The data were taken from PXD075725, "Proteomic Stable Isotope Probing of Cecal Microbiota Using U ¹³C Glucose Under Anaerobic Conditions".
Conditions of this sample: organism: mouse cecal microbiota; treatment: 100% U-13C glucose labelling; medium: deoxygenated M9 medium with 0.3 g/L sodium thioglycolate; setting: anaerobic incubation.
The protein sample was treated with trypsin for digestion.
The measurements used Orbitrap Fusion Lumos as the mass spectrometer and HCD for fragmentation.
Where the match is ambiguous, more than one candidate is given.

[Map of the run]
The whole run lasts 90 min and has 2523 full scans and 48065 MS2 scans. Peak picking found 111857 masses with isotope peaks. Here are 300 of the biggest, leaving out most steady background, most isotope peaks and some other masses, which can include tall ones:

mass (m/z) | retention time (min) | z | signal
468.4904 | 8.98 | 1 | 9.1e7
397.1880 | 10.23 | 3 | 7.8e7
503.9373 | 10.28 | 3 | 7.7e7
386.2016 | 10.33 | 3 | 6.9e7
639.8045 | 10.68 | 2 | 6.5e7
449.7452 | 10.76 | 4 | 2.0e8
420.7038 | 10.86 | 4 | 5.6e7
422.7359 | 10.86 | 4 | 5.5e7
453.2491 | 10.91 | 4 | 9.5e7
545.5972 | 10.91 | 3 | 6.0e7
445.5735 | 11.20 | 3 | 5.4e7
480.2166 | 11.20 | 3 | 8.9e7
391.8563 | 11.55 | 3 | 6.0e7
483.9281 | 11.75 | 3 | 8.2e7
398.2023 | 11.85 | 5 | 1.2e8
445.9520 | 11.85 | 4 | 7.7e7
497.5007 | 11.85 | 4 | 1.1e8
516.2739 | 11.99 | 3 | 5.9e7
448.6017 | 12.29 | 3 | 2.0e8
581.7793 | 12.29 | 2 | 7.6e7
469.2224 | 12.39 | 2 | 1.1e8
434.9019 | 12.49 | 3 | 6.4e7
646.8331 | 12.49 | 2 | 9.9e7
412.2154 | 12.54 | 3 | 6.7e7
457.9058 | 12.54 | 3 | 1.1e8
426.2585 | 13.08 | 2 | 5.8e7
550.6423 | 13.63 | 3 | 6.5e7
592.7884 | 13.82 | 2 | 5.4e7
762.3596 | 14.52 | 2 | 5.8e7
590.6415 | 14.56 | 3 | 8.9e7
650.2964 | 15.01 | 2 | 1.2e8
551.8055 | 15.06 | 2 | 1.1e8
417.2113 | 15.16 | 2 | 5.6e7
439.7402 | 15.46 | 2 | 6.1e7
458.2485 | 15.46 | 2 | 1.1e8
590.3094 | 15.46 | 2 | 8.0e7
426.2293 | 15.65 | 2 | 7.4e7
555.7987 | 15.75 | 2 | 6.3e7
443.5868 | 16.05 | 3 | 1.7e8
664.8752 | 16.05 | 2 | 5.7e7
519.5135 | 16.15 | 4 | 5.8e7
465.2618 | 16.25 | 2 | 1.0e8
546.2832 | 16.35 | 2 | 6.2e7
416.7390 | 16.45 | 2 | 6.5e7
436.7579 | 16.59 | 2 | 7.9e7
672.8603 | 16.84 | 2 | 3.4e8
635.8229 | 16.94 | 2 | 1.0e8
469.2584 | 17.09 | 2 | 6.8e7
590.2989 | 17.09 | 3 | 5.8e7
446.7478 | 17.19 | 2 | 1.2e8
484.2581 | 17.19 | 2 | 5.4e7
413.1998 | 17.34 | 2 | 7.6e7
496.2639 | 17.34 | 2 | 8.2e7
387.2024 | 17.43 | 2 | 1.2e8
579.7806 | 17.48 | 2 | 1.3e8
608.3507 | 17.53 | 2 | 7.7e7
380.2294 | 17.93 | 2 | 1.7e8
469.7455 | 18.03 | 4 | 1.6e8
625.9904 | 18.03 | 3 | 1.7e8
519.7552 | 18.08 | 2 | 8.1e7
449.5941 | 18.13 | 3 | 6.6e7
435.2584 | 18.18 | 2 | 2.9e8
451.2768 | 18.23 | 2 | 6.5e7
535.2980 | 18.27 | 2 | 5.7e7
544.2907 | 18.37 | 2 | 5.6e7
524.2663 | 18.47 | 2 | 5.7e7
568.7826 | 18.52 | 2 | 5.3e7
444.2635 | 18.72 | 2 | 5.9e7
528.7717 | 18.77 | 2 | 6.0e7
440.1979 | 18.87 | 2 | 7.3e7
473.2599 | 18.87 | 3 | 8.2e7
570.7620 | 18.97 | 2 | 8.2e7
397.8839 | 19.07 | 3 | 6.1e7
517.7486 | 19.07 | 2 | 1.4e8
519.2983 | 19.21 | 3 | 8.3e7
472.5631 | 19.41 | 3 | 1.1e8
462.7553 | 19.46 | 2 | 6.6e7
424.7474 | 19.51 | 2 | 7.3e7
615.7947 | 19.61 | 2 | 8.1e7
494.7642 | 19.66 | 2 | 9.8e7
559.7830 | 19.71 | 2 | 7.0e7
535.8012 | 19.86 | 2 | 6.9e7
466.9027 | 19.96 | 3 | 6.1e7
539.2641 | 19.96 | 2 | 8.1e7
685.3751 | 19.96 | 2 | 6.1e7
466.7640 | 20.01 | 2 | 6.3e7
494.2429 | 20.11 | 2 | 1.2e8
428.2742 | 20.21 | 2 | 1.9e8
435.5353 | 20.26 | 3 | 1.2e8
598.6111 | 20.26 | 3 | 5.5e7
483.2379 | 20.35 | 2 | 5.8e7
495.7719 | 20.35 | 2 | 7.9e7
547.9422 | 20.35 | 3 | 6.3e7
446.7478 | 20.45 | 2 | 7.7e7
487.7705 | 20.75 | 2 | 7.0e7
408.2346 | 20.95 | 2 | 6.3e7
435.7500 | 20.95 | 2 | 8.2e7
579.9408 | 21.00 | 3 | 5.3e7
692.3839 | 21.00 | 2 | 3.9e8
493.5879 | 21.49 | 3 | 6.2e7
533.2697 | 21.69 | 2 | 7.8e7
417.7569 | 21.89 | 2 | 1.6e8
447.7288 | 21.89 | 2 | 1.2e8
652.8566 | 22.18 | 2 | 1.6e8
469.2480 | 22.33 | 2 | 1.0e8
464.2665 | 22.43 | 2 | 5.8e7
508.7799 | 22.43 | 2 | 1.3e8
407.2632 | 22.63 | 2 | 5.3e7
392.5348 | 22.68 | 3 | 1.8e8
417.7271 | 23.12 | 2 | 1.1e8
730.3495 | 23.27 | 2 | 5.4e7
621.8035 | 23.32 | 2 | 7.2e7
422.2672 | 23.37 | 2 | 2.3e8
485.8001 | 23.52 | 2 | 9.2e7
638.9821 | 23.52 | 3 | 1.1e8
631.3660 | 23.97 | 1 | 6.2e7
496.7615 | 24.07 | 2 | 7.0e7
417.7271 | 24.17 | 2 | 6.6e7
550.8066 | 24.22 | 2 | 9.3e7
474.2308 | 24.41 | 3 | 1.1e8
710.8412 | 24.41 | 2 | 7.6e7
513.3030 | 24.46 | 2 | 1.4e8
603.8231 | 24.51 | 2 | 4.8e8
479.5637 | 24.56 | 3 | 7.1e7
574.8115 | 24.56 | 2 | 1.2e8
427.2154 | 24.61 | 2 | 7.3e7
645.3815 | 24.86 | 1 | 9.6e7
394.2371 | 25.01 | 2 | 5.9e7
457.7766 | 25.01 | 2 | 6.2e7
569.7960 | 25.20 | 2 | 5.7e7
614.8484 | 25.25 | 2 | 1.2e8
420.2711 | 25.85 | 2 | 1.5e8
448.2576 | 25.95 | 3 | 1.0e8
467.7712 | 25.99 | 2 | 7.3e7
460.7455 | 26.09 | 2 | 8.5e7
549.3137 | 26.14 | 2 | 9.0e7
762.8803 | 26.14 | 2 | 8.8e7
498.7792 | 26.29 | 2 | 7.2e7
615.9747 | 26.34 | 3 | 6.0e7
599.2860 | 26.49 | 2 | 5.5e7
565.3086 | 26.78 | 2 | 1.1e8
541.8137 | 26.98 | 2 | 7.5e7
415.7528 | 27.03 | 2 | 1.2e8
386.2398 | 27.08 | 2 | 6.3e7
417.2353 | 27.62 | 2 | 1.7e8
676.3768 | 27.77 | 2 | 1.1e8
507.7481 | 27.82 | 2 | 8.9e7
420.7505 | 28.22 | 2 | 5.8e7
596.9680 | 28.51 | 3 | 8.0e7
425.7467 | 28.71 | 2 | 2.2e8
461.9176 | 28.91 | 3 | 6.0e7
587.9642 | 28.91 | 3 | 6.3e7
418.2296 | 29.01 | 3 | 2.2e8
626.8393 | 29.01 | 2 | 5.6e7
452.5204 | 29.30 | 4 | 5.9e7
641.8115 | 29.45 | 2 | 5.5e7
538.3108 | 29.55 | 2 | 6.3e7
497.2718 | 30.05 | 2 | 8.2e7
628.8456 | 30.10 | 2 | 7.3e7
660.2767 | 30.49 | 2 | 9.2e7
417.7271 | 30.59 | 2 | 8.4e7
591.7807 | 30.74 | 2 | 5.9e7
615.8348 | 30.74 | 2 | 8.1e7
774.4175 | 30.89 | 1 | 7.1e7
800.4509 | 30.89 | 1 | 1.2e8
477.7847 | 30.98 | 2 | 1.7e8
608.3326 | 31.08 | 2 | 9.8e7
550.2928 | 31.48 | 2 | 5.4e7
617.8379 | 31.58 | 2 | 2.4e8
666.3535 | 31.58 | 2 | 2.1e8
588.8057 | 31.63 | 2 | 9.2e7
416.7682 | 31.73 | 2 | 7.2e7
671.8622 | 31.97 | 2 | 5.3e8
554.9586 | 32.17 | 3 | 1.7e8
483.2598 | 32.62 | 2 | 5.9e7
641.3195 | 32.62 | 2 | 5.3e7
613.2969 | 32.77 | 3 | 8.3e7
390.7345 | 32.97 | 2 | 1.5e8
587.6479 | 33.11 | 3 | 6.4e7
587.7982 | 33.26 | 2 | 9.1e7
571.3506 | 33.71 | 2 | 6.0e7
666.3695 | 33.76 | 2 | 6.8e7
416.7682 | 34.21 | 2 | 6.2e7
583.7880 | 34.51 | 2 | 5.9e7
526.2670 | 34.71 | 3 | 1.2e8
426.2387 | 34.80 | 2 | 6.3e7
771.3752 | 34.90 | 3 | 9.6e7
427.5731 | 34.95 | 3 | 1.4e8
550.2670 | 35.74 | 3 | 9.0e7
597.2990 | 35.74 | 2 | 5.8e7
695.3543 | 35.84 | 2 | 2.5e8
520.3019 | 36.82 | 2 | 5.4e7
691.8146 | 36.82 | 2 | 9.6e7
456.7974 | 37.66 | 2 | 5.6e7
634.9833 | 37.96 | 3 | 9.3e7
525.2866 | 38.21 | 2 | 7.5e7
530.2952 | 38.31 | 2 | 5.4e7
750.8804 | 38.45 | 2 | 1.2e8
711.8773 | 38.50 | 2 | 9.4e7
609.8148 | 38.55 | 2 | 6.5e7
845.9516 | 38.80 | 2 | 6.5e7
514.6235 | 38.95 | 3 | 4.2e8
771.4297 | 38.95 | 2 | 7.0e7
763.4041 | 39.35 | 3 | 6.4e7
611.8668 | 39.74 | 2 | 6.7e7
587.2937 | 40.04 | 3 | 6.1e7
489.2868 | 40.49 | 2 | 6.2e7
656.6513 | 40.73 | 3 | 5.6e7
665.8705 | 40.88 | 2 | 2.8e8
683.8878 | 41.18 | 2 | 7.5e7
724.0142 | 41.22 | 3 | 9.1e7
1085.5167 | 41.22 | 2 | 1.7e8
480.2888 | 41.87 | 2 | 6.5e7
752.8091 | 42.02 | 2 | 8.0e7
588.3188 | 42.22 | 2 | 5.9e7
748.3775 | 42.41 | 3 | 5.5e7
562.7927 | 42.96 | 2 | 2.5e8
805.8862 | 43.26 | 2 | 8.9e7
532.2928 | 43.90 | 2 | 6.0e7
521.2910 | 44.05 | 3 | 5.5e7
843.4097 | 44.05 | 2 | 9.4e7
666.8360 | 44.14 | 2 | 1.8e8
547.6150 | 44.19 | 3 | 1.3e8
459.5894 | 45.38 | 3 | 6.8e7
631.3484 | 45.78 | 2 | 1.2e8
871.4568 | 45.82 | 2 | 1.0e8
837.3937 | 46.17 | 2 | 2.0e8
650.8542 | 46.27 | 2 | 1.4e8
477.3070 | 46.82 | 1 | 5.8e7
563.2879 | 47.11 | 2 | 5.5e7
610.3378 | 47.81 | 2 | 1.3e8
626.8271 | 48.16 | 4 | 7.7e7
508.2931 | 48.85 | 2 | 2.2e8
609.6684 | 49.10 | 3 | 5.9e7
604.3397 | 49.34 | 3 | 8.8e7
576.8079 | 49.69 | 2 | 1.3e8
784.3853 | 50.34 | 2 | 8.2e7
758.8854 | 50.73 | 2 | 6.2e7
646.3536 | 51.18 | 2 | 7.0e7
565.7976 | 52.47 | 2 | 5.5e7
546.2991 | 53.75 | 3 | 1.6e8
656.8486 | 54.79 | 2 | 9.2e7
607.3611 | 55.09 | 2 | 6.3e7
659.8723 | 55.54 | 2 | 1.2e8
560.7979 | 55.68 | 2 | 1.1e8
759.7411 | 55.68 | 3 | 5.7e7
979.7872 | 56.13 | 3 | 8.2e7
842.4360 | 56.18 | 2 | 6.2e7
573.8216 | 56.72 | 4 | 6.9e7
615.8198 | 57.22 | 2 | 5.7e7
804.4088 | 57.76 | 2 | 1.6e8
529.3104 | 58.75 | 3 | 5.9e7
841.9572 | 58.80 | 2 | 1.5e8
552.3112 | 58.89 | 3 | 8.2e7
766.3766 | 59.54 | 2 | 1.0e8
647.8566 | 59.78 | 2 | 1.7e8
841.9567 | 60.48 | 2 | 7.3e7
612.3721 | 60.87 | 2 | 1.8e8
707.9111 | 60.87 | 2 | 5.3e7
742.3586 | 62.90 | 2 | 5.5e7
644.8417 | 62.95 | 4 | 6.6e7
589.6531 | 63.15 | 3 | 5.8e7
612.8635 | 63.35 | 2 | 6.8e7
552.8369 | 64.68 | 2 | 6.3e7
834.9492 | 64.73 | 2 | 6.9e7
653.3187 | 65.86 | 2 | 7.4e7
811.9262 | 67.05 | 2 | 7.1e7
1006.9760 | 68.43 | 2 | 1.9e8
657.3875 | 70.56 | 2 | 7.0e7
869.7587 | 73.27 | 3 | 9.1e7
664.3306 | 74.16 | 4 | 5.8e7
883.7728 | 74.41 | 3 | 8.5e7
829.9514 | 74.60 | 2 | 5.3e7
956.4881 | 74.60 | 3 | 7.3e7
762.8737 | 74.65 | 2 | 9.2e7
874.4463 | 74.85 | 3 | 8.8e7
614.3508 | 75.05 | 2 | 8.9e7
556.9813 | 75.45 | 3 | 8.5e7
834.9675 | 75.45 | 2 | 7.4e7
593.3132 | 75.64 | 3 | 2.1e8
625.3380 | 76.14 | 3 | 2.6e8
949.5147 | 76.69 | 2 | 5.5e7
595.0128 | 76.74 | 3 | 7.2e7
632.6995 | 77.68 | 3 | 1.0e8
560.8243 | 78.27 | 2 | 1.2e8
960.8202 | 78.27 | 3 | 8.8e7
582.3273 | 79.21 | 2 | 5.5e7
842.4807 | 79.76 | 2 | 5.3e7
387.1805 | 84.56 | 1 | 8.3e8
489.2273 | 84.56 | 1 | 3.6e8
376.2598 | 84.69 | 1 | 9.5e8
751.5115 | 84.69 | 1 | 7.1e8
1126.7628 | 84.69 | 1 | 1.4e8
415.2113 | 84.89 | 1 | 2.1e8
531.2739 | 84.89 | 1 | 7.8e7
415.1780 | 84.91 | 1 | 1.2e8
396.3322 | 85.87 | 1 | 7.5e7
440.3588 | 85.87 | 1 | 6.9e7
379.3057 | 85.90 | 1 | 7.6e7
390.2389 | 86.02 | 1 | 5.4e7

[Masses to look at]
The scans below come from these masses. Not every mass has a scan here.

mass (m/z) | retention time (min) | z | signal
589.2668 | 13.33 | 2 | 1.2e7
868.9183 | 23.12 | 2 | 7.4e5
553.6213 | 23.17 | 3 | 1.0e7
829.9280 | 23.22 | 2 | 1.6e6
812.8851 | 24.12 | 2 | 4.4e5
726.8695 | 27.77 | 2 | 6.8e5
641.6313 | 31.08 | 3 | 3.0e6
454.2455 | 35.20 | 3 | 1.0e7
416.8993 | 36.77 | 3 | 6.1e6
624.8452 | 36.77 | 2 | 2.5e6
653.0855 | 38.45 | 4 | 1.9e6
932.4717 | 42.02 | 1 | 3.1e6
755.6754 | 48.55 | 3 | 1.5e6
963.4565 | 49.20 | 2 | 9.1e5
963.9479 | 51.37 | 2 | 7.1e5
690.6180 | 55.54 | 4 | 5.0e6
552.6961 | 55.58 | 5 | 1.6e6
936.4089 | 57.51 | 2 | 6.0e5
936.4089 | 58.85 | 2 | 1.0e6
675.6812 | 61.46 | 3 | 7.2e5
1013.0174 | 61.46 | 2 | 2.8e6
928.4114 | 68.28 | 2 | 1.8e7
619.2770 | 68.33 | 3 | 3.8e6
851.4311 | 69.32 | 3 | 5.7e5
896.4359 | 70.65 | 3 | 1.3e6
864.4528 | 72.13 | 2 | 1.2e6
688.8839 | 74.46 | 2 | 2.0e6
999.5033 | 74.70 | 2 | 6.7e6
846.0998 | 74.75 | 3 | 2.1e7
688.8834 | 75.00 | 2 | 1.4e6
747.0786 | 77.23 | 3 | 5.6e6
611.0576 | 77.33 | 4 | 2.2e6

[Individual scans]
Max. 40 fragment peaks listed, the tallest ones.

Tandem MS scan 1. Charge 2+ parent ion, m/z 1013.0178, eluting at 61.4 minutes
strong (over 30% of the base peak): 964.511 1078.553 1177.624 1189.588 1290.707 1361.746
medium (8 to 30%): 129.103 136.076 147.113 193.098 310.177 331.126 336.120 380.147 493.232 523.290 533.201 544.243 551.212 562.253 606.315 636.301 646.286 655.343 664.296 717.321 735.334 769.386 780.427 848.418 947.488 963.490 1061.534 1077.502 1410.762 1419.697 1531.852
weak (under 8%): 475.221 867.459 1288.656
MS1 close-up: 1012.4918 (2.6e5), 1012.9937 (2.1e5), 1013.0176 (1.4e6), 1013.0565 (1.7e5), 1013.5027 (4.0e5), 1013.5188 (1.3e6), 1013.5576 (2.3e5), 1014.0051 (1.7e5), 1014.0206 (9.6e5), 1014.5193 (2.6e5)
Explained peaks: 129.103 y1-18, 136.076 Y immonium, 147.113 y1, 193.098 a2, 310.177 y2, 331.126 int. DSAG, 336.120 b3, 523.290 y4, 533.201 b6-18, 551.212 b6, 636.301 a7, 646.286 b7-18, 664.296 b7, 717.321 b8-18, 735.334 b8, 780.427 y7, 848.418 b9, 867.459 y8, 947.488 b10, 964.511 y9, 1061.534 b11, 1078.553 y10, 1177.624 y11, 1290.707 y12, 1361.746 y13, 1531.852 y15
What it could be:
* GYDSAGIALVNPSGSLNVYK, 99%

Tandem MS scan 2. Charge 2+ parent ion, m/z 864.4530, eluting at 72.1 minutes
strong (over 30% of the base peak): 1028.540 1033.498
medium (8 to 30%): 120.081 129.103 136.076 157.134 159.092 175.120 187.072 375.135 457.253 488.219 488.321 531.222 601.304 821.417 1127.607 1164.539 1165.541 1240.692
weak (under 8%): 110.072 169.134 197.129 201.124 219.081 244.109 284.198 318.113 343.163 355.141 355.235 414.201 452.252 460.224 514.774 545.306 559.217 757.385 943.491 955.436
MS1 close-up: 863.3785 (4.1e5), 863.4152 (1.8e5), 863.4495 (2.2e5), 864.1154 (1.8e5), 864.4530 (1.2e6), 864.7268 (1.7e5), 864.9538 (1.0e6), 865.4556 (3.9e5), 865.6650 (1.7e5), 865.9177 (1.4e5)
Explained peaks: 169.134 int. VP-28, 175.120 y1, 187.072 int. AD, 197.129 int. VP, 219.081 a2, 284.198 int. GLL, 318.113 b3, 355.235 int. AGLL, 375.135 b4, 460.224 a5, 488.219 b5, 488.321 y4, 514.774 y9^2+, 601.304 b6, 1028.540 y9, 1127.607 y10, 1240.692 y11
What it could be:
* DMAGLLVPQEADTLVR, 90%

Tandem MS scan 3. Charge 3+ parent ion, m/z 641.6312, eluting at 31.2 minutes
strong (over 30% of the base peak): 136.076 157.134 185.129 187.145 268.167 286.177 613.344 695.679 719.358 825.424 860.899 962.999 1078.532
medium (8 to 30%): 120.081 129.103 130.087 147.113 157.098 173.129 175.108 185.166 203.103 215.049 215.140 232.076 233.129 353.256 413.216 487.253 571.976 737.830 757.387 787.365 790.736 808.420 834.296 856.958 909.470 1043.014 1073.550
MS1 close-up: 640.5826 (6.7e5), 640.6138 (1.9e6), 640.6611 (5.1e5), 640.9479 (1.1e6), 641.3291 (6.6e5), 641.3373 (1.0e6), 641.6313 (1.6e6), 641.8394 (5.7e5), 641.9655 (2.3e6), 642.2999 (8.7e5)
Explained peaks: 120.081 F immonium, 129.103 y1-18, 130.087 y1-17, 147.113 y1, 175.108 a2, 203.103 b2, 737.830 y13^2+, 787.365 y14^2+, 860.899 y15^2+
What it could be:
* TTFVC(cam)DHDGTVTDVVEK, 90%

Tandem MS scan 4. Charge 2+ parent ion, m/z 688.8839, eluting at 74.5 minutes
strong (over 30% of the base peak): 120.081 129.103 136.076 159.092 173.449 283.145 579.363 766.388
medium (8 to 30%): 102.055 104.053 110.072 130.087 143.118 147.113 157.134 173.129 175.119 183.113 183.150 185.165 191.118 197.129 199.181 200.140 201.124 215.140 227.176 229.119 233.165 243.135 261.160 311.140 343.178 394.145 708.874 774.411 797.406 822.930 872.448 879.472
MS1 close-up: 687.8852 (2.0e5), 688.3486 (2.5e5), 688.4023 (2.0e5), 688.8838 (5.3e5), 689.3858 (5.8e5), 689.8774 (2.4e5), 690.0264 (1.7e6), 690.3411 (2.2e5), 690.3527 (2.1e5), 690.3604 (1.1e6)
Explained peaks: 104.053 M immonium, 120.081 F immonium, 129.103 y1-18, 130.087 y1-17, 147.113 y1, 200.140 y2-18, 201.124 y2-17, 233.165 a2, 261.160 b2
What it could be:
* LFALDMGALVAGAK, 60%

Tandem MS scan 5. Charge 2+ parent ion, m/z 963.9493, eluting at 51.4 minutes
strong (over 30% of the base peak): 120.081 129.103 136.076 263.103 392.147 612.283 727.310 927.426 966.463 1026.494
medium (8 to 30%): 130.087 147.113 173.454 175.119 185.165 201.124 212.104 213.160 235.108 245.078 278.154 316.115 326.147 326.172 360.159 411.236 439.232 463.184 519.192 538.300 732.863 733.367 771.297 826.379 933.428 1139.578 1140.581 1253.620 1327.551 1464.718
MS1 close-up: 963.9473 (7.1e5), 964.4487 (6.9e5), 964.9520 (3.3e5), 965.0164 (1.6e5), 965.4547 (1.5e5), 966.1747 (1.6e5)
Explained peaks: 120.081 F immonium, 129.103 y1-18, 130.087 y1-17, 136.076 Y immonium, 147.113 y1, 185.165 int. LV-28, 201.124 int. VT, 212.104 int. PN, 213.160 int. LV, 235.108 a2, 245.078 int. DE, 263.103 b2, 278.154 y2, 316.115 int. DEA, 326.147 int. PNN, 392.147 b3, 439.232 int. PNNL, 463.184 b4, 538.300 int. PNNLV, 612.283 y5, 727.310 y6, 732.863 y13^2+, 771.297 b7-17, 826.379 y7, 927.426 y8, 1026.494 y9, 1139.578 y10, 1140.581 y10 isotope, 1253.620 y11, 1464.718 y13
What it could be:
* FDEAPNNLVTVN(deam)GNYMK, 99%

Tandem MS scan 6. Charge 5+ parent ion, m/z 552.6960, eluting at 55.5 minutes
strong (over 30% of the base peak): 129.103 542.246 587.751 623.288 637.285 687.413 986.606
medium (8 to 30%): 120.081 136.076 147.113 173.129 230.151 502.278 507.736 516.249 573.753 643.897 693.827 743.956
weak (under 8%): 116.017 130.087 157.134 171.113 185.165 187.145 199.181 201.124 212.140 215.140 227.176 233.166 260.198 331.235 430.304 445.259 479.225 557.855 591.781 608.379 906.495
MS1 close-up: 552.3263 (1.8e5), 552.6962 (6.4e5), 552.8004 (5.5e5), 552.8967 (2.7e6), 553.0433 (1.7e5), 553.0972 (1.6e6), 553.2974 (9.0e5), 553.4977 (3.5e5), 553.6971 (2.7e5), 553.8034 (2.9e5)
Explained peaks: 120.081 F immonium, 129.103 y1-18, 130.087 y1-17, 147.113 y1, 171.113 int. VA, 173.129 int. LS-28, 201.124 int. LS, 212.140 int. TK-18, 230.151 int. TK, 260.198 y2, 331.235 y3, 430.304 y4, 479.225 b8^2+, 507.736 b9^2+, 557.855 y11^2+, 587.751 b10^2+, 608.379 y12^2+, 637.285 b11^2+, 643.897 y13^2+, 687.413 y14^2+, 693.827 b12^2+, 743.956 y15^2+, 986.606 y10
What it could be:
* REDREAAEGC(cam)VLSATKPGFAAIVALK, 99%

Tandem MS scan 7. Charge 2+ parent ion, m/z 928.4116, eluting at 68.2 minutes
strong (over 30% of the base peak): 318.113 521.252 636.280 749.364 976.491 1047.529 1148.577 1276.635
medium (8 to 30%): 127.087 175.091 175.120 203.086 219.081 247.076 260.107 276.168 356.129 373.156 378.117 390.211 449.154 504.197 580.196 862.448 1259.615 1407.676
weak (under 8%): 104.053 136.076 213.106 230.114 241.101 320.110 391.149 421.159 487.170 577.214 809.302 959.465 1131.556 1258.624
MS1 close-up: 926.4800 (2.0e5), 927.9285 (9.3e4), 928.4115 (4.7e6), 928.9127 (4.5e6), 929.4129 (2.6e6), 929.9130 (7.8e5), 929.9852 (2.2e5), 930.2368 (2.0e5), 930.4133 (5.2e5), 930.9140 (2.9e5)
Explained peaks: 104.053 M immonium, 175.091 a2, 175.120 y1, 203.086 b2, 219.081 int. MD-28, 230.114 int. QT, 247.076 int. MD, 260.107 int. MQ, 276.168 y2, 318.113 b3, 378.117 int. MDM, 390.211 y3, 391.149 int. MMQ, 421.159 a4, 449.154 b4, 521.252 y4, 580.196 b5, 636.280 y5, 749.364 y6, 809.302 b7, 862.448 y7, 959.465 y8-17, 976.491 y8, 1047.529 y9, 1131.556 y10-17, 1148.577 y10, 1258.624 y11-18, 1259.615 y11-17, 1276.635 y11, 1407.676 y12
What it could be:
* AMDMMQTANLLDMNTR, 99%

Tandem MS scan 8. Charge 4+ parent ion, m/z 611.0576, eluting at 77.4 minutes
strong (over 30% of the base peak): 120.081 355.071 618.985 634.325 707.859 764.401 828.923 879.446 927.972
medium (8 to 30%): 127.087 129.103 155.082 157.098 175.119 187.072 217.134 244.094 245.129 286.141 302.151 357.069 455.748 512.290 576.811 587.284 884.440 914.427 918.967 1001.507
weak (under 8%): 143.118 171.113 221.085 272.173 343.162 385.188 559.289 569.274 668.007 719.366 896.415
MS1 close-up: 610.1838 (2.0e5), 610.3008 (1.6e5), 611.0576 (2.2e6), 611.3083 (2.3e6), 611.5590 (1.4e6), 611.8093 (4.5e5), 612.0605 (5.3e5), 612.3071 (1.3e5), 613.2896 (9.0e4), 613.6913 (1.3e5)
Explained peaks: 120.081 F immonium, 127.087 int. GP-28, 129.103 a2, 155.082 int. GP, 157.098 b2, 175.119 y1, 187.072 int. GE, 217.134 int. PF-28, 244.094 int. GEG, 245.129 int. PF, 286.141 b3, 302.151 int. GPF, 343.162 b4, 455.748 y7^2+, 512.290 y8^2+, 559.289 a6, 569.274 b6-18, 576.811 y9^2+, 587.284 b6, 618.985 y15^3+, 634.325 y10^2+, 668.007 y16^3+, 707.859 y11^2+, 719.366 y18^3+, 764.401 y12^2+, 828.923 y13^2+, 879.446 y14^2+, 896.415 b9-18, 914.427 b9, 918.967 y15-18^2+, 927.972 y15^2+, 1001.507 y16^2+
What it could be:
* VGEGPFPTELFDEIAHEIRER, 99%

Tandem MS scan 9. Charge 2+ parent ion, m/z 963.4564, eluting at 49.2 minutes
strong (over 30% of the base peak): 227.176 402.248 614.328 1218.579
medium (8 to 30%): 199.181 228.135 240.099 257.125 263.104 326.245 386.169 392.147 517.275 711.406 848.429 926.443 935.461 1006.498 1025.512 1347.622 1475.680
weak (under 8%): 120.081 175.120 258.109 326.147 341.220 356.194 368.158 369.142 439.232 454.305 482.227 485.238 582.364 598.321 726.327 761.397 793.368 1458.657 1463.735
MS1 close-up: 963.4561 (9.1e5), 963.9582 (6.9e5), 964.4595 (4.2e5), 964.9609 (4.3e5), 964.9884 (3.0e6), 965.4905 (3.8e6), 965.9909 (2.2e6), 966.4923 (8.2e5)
Compared with scan 5, the neutral mass is about 0.99 Da lighter. The peaks in common include scan 5's b2 and b3. Moved by the same mass: scan 5's y6 to 726.327, y8 to 926.443, y9 to 1025.512, y13 to 1463.735.
Explained peaks: 120.081 F immonium, 263.104 b2, 392.147 b3, 726.327 y6, 926.443 y8, 1025.512 y9, 1463.735 y13
What it could be:
* FDEAPNNLVTVNGNYMK, 90%

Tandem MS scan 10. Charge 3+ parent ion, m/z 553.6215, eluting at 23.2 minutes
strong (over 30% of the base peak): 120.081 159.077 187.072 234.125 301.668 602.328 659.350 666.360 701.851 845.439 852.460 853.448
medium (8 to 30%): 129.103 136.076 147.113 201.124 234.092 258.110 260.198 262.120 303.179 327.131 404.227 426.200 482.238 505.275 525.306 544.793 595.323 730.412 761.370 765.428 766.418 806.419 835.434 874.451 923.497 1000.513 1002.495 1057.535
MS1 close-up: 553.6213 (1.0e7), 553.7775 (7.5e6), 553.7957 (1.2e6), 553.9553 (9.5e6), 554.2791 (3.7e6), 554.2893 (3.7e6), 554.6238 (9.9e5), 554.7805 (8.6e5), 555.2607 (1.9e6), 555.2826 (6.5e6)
Explained peaks: 120.081 F immonium, 159.077 int. EG-28, 187.072 int. EG, 301.668 y6^2+, 303.179 y3, 404.227 y4, 505.275 y5, 525.306 b5, 602.328 y6, 659.350 y7, 766.418 b8, 806.419 y8, 835.434 b9-18, 853.448 b9, 1000.513 b10, 1057.535 b11
What it could be:
* KPEGLPSGSFGPTTAGR, 99%

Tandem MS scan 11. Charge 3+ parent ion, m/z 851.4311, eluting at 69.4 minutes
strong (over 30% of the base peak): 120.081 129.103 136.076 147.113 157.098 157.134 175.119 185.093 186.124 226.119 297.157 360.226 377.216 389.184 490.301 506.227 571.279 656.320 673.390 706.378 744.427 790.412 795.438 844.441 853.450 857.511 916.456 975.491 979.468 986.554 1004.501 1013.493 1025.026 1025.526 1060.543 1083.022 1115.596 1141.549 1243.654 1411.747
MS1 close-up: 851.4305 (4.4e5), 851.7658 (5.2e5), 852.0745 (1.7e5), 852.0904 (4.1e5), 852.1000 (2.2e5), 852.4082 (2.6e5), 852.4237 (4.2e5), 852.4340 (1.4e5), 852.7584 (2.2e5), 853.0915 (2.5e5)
Explained peaks: 120.081 F immonium, 129.103 a2, 147.113 y1, 157.098 b2, 185.093 int. SP, 186.124 a3, 226.119 int. QP, 297.157 int. QPA, 360.226 y4, 389.184 int. LM(ox)Q, 571.279 b11^2+, 656.320 b7, 673.390 y7, 706.378 y14^2+, 744.427 y8, 857.511 y9, 986.554 y10, 1013.493 b10, 1115.596 y11, 1141.549 b11, 1243.654 y12, 1411.747 y14
What it could be:
* VGGAFHSPLM(ox)QPAQEELAEAIAAAK, 98%

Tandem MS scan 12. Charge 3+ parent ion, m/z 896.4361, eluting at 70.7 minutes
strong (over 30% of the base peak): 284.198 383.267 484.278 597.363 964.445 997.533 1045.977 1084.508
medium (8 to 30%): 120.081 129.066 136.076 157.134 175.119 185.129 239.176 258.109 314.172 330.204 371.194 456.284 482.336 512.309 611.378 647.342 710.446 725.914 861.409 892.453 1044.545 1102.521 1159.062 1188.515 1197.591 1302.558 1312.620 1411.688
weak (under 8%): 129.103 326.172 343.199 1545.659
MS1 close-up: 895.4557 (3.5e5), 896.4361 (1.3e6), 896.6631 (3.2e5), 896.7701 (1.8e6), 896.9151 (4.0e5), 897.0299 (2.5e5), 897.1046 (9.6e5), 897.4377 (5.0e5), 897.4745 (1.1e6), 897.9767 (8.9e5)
Explained peaks: 129.066 b2, 136.076 Y immonium, 157.134 int. AI-28, 175.119 y1, 185.129 int. AI, 258.109 b3, 314.172 int. AEL, 343.199 a4, 371.194 b4, 456.284 a5, 484.278 b5, 597.363 b6, 861.409 y7, 964.445 y17^2+, 1045.977 y18^2+, 1102.521 y19^2+, 1159.062 y20^2+, 1188.515 y10, 1302.558 y11, 1545.659 y13
What it could be:
* GAELLIYPTAIGWNPDDAQDEKDR, 90%

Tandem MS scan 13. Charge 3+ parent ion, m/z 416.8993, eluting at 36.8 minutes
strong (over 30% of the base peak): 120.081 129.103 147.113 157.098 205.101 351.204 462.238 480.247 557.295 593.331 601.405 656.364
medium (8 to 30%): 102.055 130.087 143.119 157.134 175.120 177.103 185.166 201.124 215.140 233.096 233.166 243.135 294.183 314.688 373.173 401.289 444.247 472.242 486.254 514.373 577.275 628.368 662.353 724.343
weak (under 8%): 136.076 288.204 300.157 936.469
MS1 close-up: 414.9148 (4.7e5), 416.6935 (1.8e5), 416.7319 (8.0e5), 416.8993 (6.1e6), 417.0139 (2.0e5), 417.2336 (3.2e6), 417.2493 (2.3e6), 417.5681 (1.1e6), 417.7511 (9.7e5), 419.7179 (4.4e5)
Explained peaks: 102.055 E immonium, 120.081 F immonium, 129.103 y1-18, 130.087 y1-17, 147.113 y1, 157.134 a2, 215.140 int. LE-28, 243.135 int. LE, 294.183 y2, 300.157 int. LEG, 351.204 y3, 373.173 int. KED, 462.238 y4-18, 472.242 int. KEDV, 480.247 y4, 486.254 int. LKED, 557.295 b5, 593.331 y5, 628.368 a6, 656.364 b6, 936.469 y8
What it could be:
* ALKEDVLEGFK, 99%

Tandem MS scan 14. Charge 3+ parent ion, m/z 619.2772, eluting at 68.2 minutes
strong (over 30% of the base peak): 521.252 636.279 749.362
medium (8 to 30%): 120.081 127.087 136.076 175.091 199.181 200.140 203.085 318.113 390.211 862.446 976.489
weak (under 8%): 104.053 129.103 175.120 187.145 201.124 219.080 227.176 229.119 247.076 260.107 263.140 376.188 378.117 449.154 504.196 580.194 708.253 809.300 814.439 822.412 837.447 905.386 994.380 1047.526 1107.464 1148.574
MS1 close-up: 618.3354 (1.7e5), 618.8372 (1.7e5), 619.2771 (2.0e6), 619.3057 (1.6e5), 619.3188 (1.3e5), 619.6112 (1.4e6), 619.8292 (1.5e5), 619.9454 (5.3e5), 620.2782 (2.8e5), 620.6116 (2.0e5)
The same neutral mass as scan 7, in a different charge state and at about the same time. Recurring here: scan 7's y3, y4, y5, y6, y7, y8, y9 and y10.
Explained peaks: 104.053 M immonium, 175.091 a2, 175.120 y1, 199.181 int. LL-28, 201.124 int. LD-28, 203.085 b2, 219.080 int. MD-28, 227.176 int. LL, 229.119 int. LD, 247.076 int. MD, 260.107 int. MQ, 318.113 b3, 378.117 int. MDM, 390.211 y3, 449.154 b4, 521.252 y4, 580.194 b5, 636.279 y5, 708.253 b6, 749.362 y6, 809.300 b7, 862.446 y7, 976.489 y8, 994.380 b9, 1047.526 y9, 1107.464 b10, 1148.574 y10
What it could be:
* AMDMMQTANLLDMNTR, 99%

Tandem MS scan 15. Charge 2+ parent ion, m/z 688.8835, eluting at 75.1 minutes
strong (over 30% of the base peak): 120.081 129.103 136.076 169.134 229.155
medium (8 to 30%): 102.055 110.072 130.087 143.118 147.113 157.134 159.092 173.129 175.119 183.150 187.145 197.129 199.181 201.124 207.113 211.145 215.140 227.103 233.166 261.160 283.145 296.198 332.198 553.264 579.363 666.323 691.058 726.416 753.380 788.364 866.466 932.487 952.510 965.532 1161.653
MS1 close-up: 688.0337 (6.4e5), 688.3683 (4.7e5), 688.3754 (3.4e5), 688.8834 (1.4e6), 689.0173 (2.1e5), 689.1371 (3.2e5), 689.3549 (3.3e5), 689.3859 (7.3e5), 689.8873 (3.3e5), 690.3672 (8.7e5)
Explained peaks: 120.081 F immonium, 129.103 y1-18, 130.087 y1-17, 147.113 y1, 201.124 y2-17, 233.166 a2, 261.160 b2, 332.198 b3, 932.487 b9
What it could be:
* LFALDMGALVAGAK, 90%

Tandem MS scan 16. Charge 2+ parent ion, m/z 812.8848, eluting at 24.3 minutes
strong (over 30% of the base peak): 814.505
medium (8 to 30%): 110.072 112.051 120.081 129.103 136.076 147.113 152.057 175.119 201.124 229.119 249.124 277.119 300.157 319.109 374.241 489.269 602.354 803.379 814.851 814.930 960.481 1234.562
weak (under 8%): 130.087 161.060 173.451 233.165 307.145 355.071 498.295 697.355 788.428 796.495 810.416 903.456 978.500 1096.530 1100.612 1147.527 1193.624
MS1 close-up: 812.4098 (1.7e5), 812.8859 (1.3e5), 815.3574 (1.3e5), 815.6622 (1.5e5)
Explained peaks: 129.103 y1-18, 130.087 y1-17, 136.076 Y immonium, 147.113 y1, 319.109 b3, 1096.530 y10
What it could be:
* C(cam)GTPLSSQEVAQGYK, 60%

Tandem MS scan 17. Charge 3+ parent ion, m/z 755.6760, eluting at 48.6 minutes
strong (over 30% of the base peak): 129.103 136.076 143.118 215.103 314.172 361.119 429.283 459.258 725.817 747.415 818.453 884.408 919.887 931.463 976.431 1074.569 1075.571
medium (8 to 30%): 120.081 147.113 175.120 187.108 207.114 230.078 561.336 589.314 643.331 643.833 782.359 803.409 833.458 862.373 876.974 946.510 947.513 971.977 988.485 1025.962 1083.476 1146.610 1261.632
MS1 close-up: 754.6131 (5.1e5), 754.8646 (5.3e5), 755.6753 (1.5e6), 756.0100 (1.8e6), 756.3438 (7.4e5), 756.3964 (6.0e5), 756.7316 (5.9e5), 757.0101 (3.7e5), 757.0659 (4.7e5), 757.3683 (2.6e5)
Explained peaks: 129.103 y1-18, 147.113 y1, 187.108 a2, 215.103 b2, 314.172 b3, 429.283 y4, 589.314 y5, 725.817 y13^2+, 782.359 y14^2+, 803.409 y7, 862.373 y15^2+, 919.887 y16^2+, 976.431 y17^2+, 1025.962 y18^2+, 1083.476 y19^2+
What it could be:
* VDVLDC(cam)LGC(cam)GNC(cam)VDVC(cam)PGKK, 99%

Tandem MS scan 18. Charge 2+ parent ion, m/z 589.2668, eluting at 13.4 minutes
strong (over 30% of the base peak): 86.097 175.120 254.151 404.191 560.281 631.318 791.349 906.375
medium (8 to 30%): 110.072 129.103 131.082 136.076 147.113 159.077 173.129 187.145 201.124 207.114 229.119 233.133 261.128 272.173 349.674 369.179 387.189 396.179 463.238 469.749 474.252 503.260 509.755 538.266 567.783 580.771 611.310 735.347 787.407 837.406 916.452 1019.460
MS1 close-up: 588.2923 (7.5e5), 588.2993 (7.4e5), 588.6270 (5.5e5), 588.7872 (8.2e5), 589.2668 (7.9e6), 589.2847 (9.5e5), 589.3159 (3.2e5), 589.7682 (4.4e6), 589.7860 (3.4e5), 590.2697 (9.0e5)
Explained peaks: 86.097 L/I immonium, 131.082 a2, 159.077 b2, 175.120 y1, 201.124 int. LD-28, 229.119 int. LD, 254.151 b3-18, 369.179 b4-18, 387.189 b4, 396.179 y7^2+, 404.191 y3, 503.260 y4, 560.281 y5, 631.318 y6, 791.349 y7, 906.375 y8, 1019.460 y9
What it could be:
* GTLDC(cam)AGVNDR, 99%

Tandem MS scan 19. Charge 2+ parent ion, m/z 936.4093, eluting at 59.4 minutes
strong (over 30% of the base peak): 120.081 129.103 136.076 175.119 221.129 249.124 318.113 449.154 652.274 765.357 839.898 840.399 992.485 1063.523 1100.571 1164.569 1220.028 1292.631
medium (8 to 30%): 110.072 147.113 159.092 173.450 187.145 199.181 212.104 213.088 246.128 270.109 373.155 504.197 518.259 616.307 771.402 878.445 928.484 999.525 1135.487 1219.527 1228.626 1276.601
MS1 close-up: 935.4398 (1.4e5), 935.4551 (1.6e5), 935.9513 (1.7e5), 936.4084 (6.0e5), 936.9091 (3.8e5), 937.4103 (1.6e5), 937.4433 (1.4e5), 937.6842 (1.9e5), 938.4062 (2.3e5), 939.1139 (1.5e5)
Relative to scan 14, the neutral mass is about 15.99 Da heavier. The peaks in common include scan 14's b3, b4 and y1. Shifted by that mass: scan 14's y5 to 652.274, y6 to 765.357, y7 to 878.445, y8 to 992.485, y9 to 1063.523.
Explained peaks: 175.119 y1, 318.113 b3, 449.154 b4, 652.274 y5, 765.357 y6, 878.445 y7, 928.484 y8-64, 992.485 y8, 999.525 y9-64, 1063.523 y9, 1100.571 y10-64, 1164.569 y10, 1228.626 y11-64, 1292.631 y11
What it could be:
* AMDMMQTANLLDM(ox)NTR, 99%

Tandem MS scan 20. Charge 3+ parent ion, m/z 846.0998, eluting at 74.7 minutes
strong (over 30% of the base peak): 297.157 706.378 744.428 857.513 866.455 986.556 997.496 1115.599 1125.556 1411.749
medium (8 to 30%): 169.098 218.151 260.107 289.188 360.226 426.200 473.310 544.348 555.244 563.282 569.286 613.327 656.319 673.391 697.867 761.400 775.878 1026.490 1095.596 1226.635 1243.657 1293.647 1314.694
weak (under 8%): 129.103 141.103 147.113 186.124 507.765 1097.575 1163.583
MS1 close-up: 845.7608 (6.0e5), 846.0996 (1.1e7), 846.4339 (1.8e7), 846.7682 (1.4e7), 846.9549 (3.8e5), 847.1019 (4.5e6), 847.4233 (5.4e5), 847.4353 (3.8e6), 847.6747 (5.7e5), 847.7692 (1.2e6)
Relative to scan 11, this peptide measures about 15.99 Da lighter. Shared peaks include that scan's y7, y8, y9, y10, y11, y12, y14 and y14^2+. Shifted by that mass, divided by the ion's charge: that scan's b10 to 997.496, b11 to 1125.556, b11^2+ to 563.282.
Explained peaks: 129.103 a2, 141.103 int. PA-28, 147.113 y1, 169.098 int. PA, 186.124 a3, 218.151 y2, 260.107 int. MQ, 289.188 y3, 297.157 int. QPA, 360.226 y4, 426.200 int. PAQE, 473.310 y5, 544.348 y6, 555.244 int. PAQEE, 563.282 b11^2+, 569.286 b6, 613.327 y12-18^2+, 656.319 b7, 673.391 y7, 697.867 y14-17^2+, 706.378 y14^2+, 744.428 y8, 761.400 y15-18^2+, 775.878 b15^2+, 857.513 y9, 866.455 b9, 986.556 y10, 997.496 b10, 1115.599 y11, 1125.556 b11, 1226.635 y12-17, 1243.657 y12, 1293.647 b13, 1314.694 y13, 1411.749 y14
What it could be:
* VGGAFHSPLMQPAQEELAEAIAAAK, 99%

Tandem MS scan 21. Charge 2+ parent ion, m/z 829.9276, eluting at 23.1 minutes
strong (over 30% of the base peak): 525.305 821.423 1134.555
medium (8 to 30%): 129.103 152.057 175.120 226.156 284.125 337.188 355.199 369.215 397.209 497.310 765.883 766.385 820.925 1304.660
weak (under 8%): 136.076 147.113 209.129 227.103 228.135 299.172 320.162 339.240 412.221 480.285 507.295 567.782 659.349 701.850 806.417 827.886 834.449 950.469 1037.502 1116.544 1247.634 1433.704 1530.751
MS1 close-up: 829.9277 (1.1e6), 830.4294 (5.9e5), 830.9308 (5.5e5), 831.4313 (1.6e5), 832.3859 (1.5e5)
The same neutral mass as scan 10, at another charge and at about the same time. Shared peaks include scan 10's b5, y7 and y8.
Explained peaks: 175.120 y1, 209.129 b2-17, 226.156 b2, 227.103 int. PE, 284.125 int. PEG, 337.188 b3-18, 355.199 b3, 397.209 int. PEGL, 412.221 b4, 497.310 a5, 507.295 b5-18, 525.305 b5, 567.782 y12^2+, 659.349 y7, 765.883 y16^2+, 766.385 y16^2+ isotope, 806.417 y8, 820.925 p-18^2+, 821.423 p-17^2+, 950.469 y10, 1037.502 y11, 1116.544 y12-18, 1134.555 y12, 1247.634 y13, 1304.660 y14, 1433.704 y15, 1530.751 y16
What it could be:
* KPEGLPSGSFGPTTAGR, 99%

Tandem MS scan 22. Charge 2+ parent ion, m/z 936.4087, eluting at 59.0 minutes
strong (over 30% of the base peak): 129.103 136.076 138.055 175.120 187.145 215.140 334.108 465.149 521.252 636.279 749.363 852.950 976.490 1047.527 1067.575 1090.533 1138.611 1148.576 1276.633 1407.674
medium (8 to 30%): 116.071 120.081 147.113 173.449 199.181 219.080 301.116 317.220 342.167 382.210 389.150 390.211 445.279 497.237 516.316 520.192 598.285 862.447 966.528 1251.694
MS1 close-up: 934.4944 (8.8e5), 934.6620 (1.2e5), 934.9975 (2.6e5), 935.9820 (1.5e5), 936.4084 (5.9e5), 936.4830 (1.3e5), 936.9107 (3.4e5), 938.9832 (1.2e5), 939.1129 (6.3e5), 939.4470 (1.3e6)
Against scan 14, this peptide measures about 15.99 Da heavier. Shared peaks include that scan's y3, y4, y5, y6, y7, y8, y9 and y10. Shifted by that mass: that scan's b2 to 219.080, b3 to 334.108, b4 to 465.149.
Explained peaks: 175.120 y1, 219.080 b2, 334.108 b3, 390.211 y3, 465.149 b4, 521.252 y4, 636.279 y5, 749.363 y6, 862.447 y7, 976.490 y8, 1047.527 y9, 1148.576 y10, 1276.633 y11, 1407.674 y12
What it could be:
* AM(ox)DMMQTANLLDMNTR, 99%

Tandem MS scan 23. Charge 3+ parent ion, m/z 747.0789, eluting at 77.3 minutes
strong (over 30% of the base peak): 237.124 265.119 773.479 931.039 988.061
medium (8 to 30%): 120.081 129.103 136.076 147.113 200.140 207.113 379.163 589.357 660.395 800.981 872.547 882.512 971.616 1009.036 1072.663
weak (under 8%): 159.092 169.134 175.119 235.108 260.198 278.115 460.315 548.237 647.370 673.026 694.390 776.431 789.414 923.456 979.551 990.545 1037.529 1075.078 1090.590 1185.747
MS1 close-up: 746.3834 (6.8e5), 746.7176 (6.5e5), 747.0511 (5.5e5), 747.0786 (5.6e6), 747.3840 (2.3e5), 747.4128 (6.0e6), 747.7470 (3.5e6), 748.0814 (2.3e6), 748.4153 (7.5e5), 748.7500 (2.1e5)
Explained peaks: 129.103 y1-18, 136.076 Y immonium, 147.113 y1, 237.124 a2, 260.198 y2, 265.119 b2, 278.115 int. YN, 379.163 b3, 460.315 y4, 548.237 int. PYTAD, 589.357 y5, 660.395 y6, 773.479 y7, 800.981 y15^2+, 872.547 y8, 882.512 y16^2+, 931.039 y17^2+, 971.616 y9, 979.551 y18-17^2+, 988.061 y18^2+, 1072.663 y10, 1185.747 y11
What it could be:
* TYNPYTADKLTVVLAESLLK, 99%

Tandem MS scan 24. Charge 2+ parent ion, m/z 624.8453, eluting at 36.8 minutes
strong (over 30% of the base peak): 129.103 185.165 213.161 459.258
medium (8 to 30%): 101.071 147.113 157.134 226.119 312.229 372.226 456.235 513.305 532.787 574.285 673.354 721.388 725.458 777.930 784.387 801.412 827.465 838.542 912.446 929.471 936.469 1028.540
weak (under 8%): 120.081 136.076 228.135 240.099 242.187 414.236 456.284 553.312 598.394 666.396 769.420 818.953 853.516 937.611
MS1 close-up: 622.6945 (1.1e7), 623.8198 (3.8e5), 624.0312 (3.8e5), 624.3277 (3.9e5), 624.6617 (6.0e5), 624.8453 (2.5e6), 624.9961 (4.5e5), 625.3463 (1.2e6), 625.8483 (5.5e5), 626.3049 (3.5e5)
Explained peaks: 120.081 F immonium, 129.103 y1-18, 147.113 y1, 157.134 a2, 532.787 y9^2+, 936.469 y8
What it could be:
* ALKEDVLEGFK, 90%

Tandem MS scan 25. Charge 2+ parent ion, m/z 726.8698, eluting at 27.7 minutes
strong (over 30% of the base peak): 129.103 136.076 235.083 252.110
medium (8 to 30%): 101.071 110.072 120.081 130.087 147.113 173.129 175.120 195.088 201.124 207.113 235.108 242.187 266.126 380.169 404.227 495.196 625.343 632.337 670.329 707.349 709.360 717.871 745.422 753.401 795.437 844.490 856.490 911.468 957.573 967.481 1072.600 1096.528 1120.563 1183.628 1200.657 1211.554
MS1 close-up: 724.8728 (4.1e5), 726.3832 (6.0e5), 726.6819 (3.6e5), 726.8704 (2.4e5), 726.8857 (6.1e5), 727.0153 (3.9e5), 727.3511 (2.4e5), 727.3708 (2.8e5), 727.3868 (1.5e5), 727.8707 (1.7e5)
Explained peaks: 136.076 Y immonium, 175.120 y1, 242.187 b2, 670.329 y12^2+, 717.871 p-18^2+, 795.437 y7, 967.481 y9, 1096.528 y10, 1211.554 y11
What it could be:
* LKDEGDSYGSLLR, 99%
Likely also present: NHQDLVIIDTAGR (2+), giving 252.110 b2, 380.169 b3, 404.227 y4, 495.196 b4, 632.337 y6, 707.349 b6, 745.422 y7, 844.490 y8, 957.573 y9, 1072.600 y10, 1200.657 y11

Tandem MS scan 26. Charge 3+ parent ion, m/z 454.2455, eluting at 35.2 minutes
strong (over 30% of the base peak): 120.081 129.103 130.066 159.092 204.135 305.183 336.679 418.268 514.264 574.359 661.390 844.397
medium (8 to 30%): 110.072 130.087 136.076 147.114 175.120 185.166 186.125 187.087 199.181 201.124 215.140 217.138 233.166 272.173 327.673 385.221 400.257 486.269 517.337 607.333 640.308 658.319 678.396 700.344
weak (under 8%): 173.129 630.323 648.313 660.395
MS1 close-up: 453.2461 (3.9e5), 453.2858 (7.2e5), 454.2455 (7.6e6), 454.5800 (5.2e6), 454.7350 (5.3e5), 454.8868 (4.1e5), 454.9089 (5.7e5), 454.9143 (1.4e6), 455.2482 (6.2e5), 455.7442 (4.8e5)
Explained peaks: 129.103 y1-18, 130.087 y1-17, 147.114 y1, 159.092 W immonium, 186.125 y2-18, 201.124 y4-17^2+, 204.135 y2, 215.140 int. LT, 305.183 y3, 385.221 b3, 400.257 y4-18, 418.268 y4, 486.269 a4, 514.264 b4, 517.337 y5, 574.359 y6, 661.390 y7, 700.344 b5, 844.397 b7
What it could be:
* IRDEWSGVLTGK, 99%

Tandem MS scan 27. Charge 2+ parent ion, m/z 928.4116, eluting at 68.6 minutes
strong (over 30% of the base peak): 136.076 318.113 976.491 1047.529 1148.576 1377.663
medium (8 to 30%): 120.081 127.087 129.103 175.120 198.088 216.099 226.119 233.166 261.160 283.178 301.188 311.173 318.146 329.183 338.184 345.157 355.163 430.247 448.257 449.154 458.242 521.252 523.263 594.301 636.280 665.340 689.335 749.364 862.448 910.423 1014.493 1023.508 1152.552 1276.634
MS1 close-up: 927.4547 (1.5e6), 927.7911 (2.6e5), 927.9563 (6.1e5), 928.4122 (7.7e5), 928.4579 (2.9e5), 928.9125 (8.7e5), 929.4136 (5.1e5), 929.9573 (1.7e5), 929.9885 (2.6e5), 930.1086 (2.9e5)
Same precursor as scan 7 and at about the same time. Recurring here: that scan's y4, y5, y6, y7, y8, y9, y10 and y11.
Explained peaks: 175.120 y1, 318.113 b3, 449.154 b4, 521.252 y4, 636.280 y5, 749.364 y6, 862.448 y7, 976.491 y8, 1047.529 y9, 1148.576 y10, 1276.634 y11
What it could be:
* AMDMMQTANLLDMNTR, 99%
Likely also present: GGTLFPQEINMAASFNR (2+), giving 216.099 b3, 329.183 b4, 523.263 y4, 594.301 y5, 665.340 y6, 910.423 y8, 1023.508 y9, 1152.552 y10, 1377.663 y12

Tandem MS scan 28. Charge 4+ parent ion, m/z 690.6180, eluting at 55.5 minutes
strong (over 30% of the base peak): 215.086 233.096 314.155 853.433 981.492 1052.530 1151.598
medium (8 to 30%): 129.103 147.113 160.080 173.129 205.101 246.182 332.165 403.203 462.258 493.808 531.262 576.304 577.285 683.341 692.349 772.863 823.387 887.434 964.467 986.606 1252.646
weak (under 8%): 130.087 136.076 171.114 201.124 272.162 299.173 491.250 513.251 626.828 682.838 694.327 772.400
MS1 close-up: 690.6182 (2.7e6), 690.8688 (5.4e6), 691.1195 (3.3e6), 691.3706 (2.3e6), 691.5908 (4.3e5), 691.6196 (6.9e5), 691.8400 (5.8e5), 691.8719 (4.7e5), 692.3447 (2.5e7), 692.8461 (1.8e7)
Explained peaks: 129.103 y1-18, 130.087 y1-17, 147.113 y1, 493.808 y10^2+, 772.863 b14^2+, 823.387 b15^2+, 887.434 b16^2+, 964.467 b18^2+, 986.606 y10
What it could be:
* REDREAAEGC(cam)VLSATKPGFAAIVALK, 60%

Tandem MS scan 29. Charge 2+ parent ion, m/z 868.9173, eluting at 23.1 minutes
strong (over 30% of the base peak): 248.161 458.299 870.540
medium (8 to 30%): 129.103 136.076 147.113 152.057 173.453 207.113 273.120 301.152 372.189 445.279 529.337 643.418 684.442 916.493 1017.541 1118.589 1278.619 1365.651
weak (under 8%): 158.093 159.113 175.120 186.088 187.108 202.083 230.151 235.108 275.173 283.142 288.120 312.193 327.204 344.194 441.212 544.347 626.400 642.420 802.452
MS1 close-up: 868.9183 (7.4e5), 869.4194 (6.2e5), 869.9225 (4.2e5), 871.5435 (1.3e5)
Explained peaks: 129.103 y1-18, 147.113 y1, 158.093 int. NA-28, 159.113 a2, 186.088 int. NA, 187.108 b2, 202.083 int. SN, 230.151 y2-18, 248.161 y2, 273.120 int. SNA, 283.142 b3-18, 301.152 b3, 312.193 int. PIT, 344.194 a4, 372.189 b4, 441.212 b5-18, 458.299 y4, 529.337 y5, 642.420 y6, 802.452 y7, 916.493 y8, 1017.541 y9, 1118.589 y10, 1278.619 y11, 1365.651 y12
What it could be:
* VSNASC(cam)TTNC(cam)LAPITK, 99%

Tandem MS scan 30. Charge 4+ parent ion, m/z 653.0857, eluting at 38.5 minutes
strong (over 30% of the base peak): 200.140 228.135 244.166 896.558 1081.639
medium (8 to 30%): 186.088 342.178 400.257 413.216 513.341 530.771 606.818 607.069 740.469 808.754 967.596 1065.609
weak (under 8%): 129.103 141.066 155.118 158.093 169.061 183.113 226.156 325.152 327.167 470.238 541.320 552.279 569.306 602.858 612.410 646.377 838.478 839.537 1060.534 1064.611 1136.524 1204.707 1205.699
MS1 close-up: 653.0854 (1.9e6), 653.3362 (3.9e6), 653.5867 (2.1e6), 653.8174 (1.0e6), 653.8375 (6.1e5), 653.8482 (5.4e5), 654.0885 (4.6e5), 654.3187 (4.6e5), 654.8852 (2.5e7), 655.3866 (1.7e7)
Explained peaks: 129.103 y1-18, 158.093 a2, 169.061 b2-17, 186.088 b2, 606.818 y23^4+, 607.069 y23^4+ isotope, 808.754 y23^3+
What it could be:
* ANPDANVVIKGYADKDTGTAAYNLK, 60%

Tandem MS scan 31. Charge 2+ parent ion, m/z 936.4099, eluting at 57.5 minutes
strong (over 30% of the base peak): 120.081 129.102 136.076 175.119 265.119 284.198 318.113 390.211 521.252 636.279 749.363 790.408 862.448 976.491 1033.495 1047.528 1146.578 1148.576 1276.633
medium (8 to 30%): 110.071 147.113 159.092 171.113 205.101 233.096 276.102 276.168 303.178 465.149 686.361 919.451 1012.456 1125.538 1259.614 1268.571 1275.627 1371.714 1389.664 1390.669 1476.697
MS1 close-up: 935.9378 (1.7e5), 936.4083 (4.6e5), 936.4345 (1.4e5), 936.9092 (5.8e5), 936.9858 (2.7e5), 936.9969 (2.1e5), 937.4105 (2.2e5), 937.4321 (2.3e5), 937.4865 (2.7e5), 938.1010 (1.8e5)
Same precursor as scan 22. A modification may sit on another residue here, which would move the fragments between the two sites. The peaks in common include scan 22's y4, y5, y6, y7, y8, y9, y10 and y11.
Explained peaks: 175.119 y1, 276.168 y2, 318.113 b3, 390.211 y3, 465.149 b4, 521.252 y4, 636.279 y5, 749.363 y6, 862.448 y7, 976.491 y8, 1047.528 y9, 1148.576 y10, 1259.614 y11-17, 1276.633 y11, 1389.664 y12-18, 1390.669 y12-18 isotope
What it could be:
* AMDM(ox)MQTANLLDMNTR, 90%
* AMDMM(ox)QTANLLDMNTR, 5%
These differ only in where the modification sits.

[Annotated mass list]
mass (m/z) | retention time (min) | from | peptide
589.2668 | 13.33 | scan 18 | GTLDC(cam)AGVNDR
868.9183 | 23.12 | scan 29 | VSNASC(cam)TTNC(cam)LAPITK
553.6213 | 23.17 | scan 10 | KPEGLPSGSFGPTTAGR
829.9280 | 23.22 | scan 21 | KPEGLPSGSFGPTTAGR
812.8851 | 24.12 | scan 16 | C(cam)GTPLSSQEVAQGYK (uncertain)
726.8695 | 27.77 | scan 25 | LKDEGDSYGSLLR
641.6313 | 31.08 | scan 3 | TTFVC(cam)DHDGTVTDVVEK
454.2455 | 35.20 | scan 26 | IRDEWSGVLTGK
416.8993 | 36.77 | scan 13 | ALKEDVLEGFK
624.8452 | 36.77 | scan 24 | ALKEDVLEGFK
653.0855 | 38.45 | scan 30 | ANPDANVVIKGYADKDTGTAAYNLK (uncertain)
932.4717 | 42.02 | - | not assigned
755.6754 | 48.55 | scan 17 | VDVLDC(cam)LGC(cam)GNC(cam)VDVC(cam)PGKK
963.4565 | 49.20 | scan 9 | FDEAPNNLVTVNGNYMK
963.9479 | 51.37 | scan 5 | FDEAPNNLVTVN(deam)GNYMK
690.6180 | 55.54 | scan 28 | REDREAAEGC(cam)VLSATKPGFAAIVALK (uncertain)
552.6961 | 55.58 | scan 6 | REDREAAEGC(cam)VLSATKPGFAAIVALK
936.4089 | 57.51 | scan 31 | AMDM(ox)MQTANLLDMNTR (site uncertain)
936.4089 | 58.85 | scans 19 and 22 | AMDMMQTANLLDM(ox)NTR
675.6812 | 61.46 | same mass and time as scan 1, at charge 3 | GYDSAGIALVNPSGSLNVYK
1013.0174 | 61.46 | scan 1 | GYDSAGIALVNPSGSLNVYK
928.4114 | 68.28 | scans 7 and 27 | AMDMMQTANLLDMNTR
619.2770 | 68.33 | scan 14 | AMDMMQTANLLDMNTR
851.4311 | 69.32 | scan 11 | VGGAFHSPLM(ox)QPAQEELAEAIAAAK
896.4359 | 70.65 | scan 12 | GAELLIYPTAIGWNPDDAQDEKDR
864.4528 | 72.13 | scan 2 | DMAGLLVPQEADTLVR
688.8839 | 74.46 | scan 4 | LFALDMGALVAGAK (uncertain)
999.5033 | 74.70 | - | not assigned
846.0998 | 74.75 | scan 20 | VGGAFHSPLMQPAQEELAEAIAAAK
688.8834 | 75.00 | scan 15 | LFALDMGALVAGAK
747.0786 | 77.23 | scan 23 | TYNPYTADKLTVVLAESLLK
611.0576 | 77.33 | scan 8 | VGEGPFPTELFDEIAHEIRER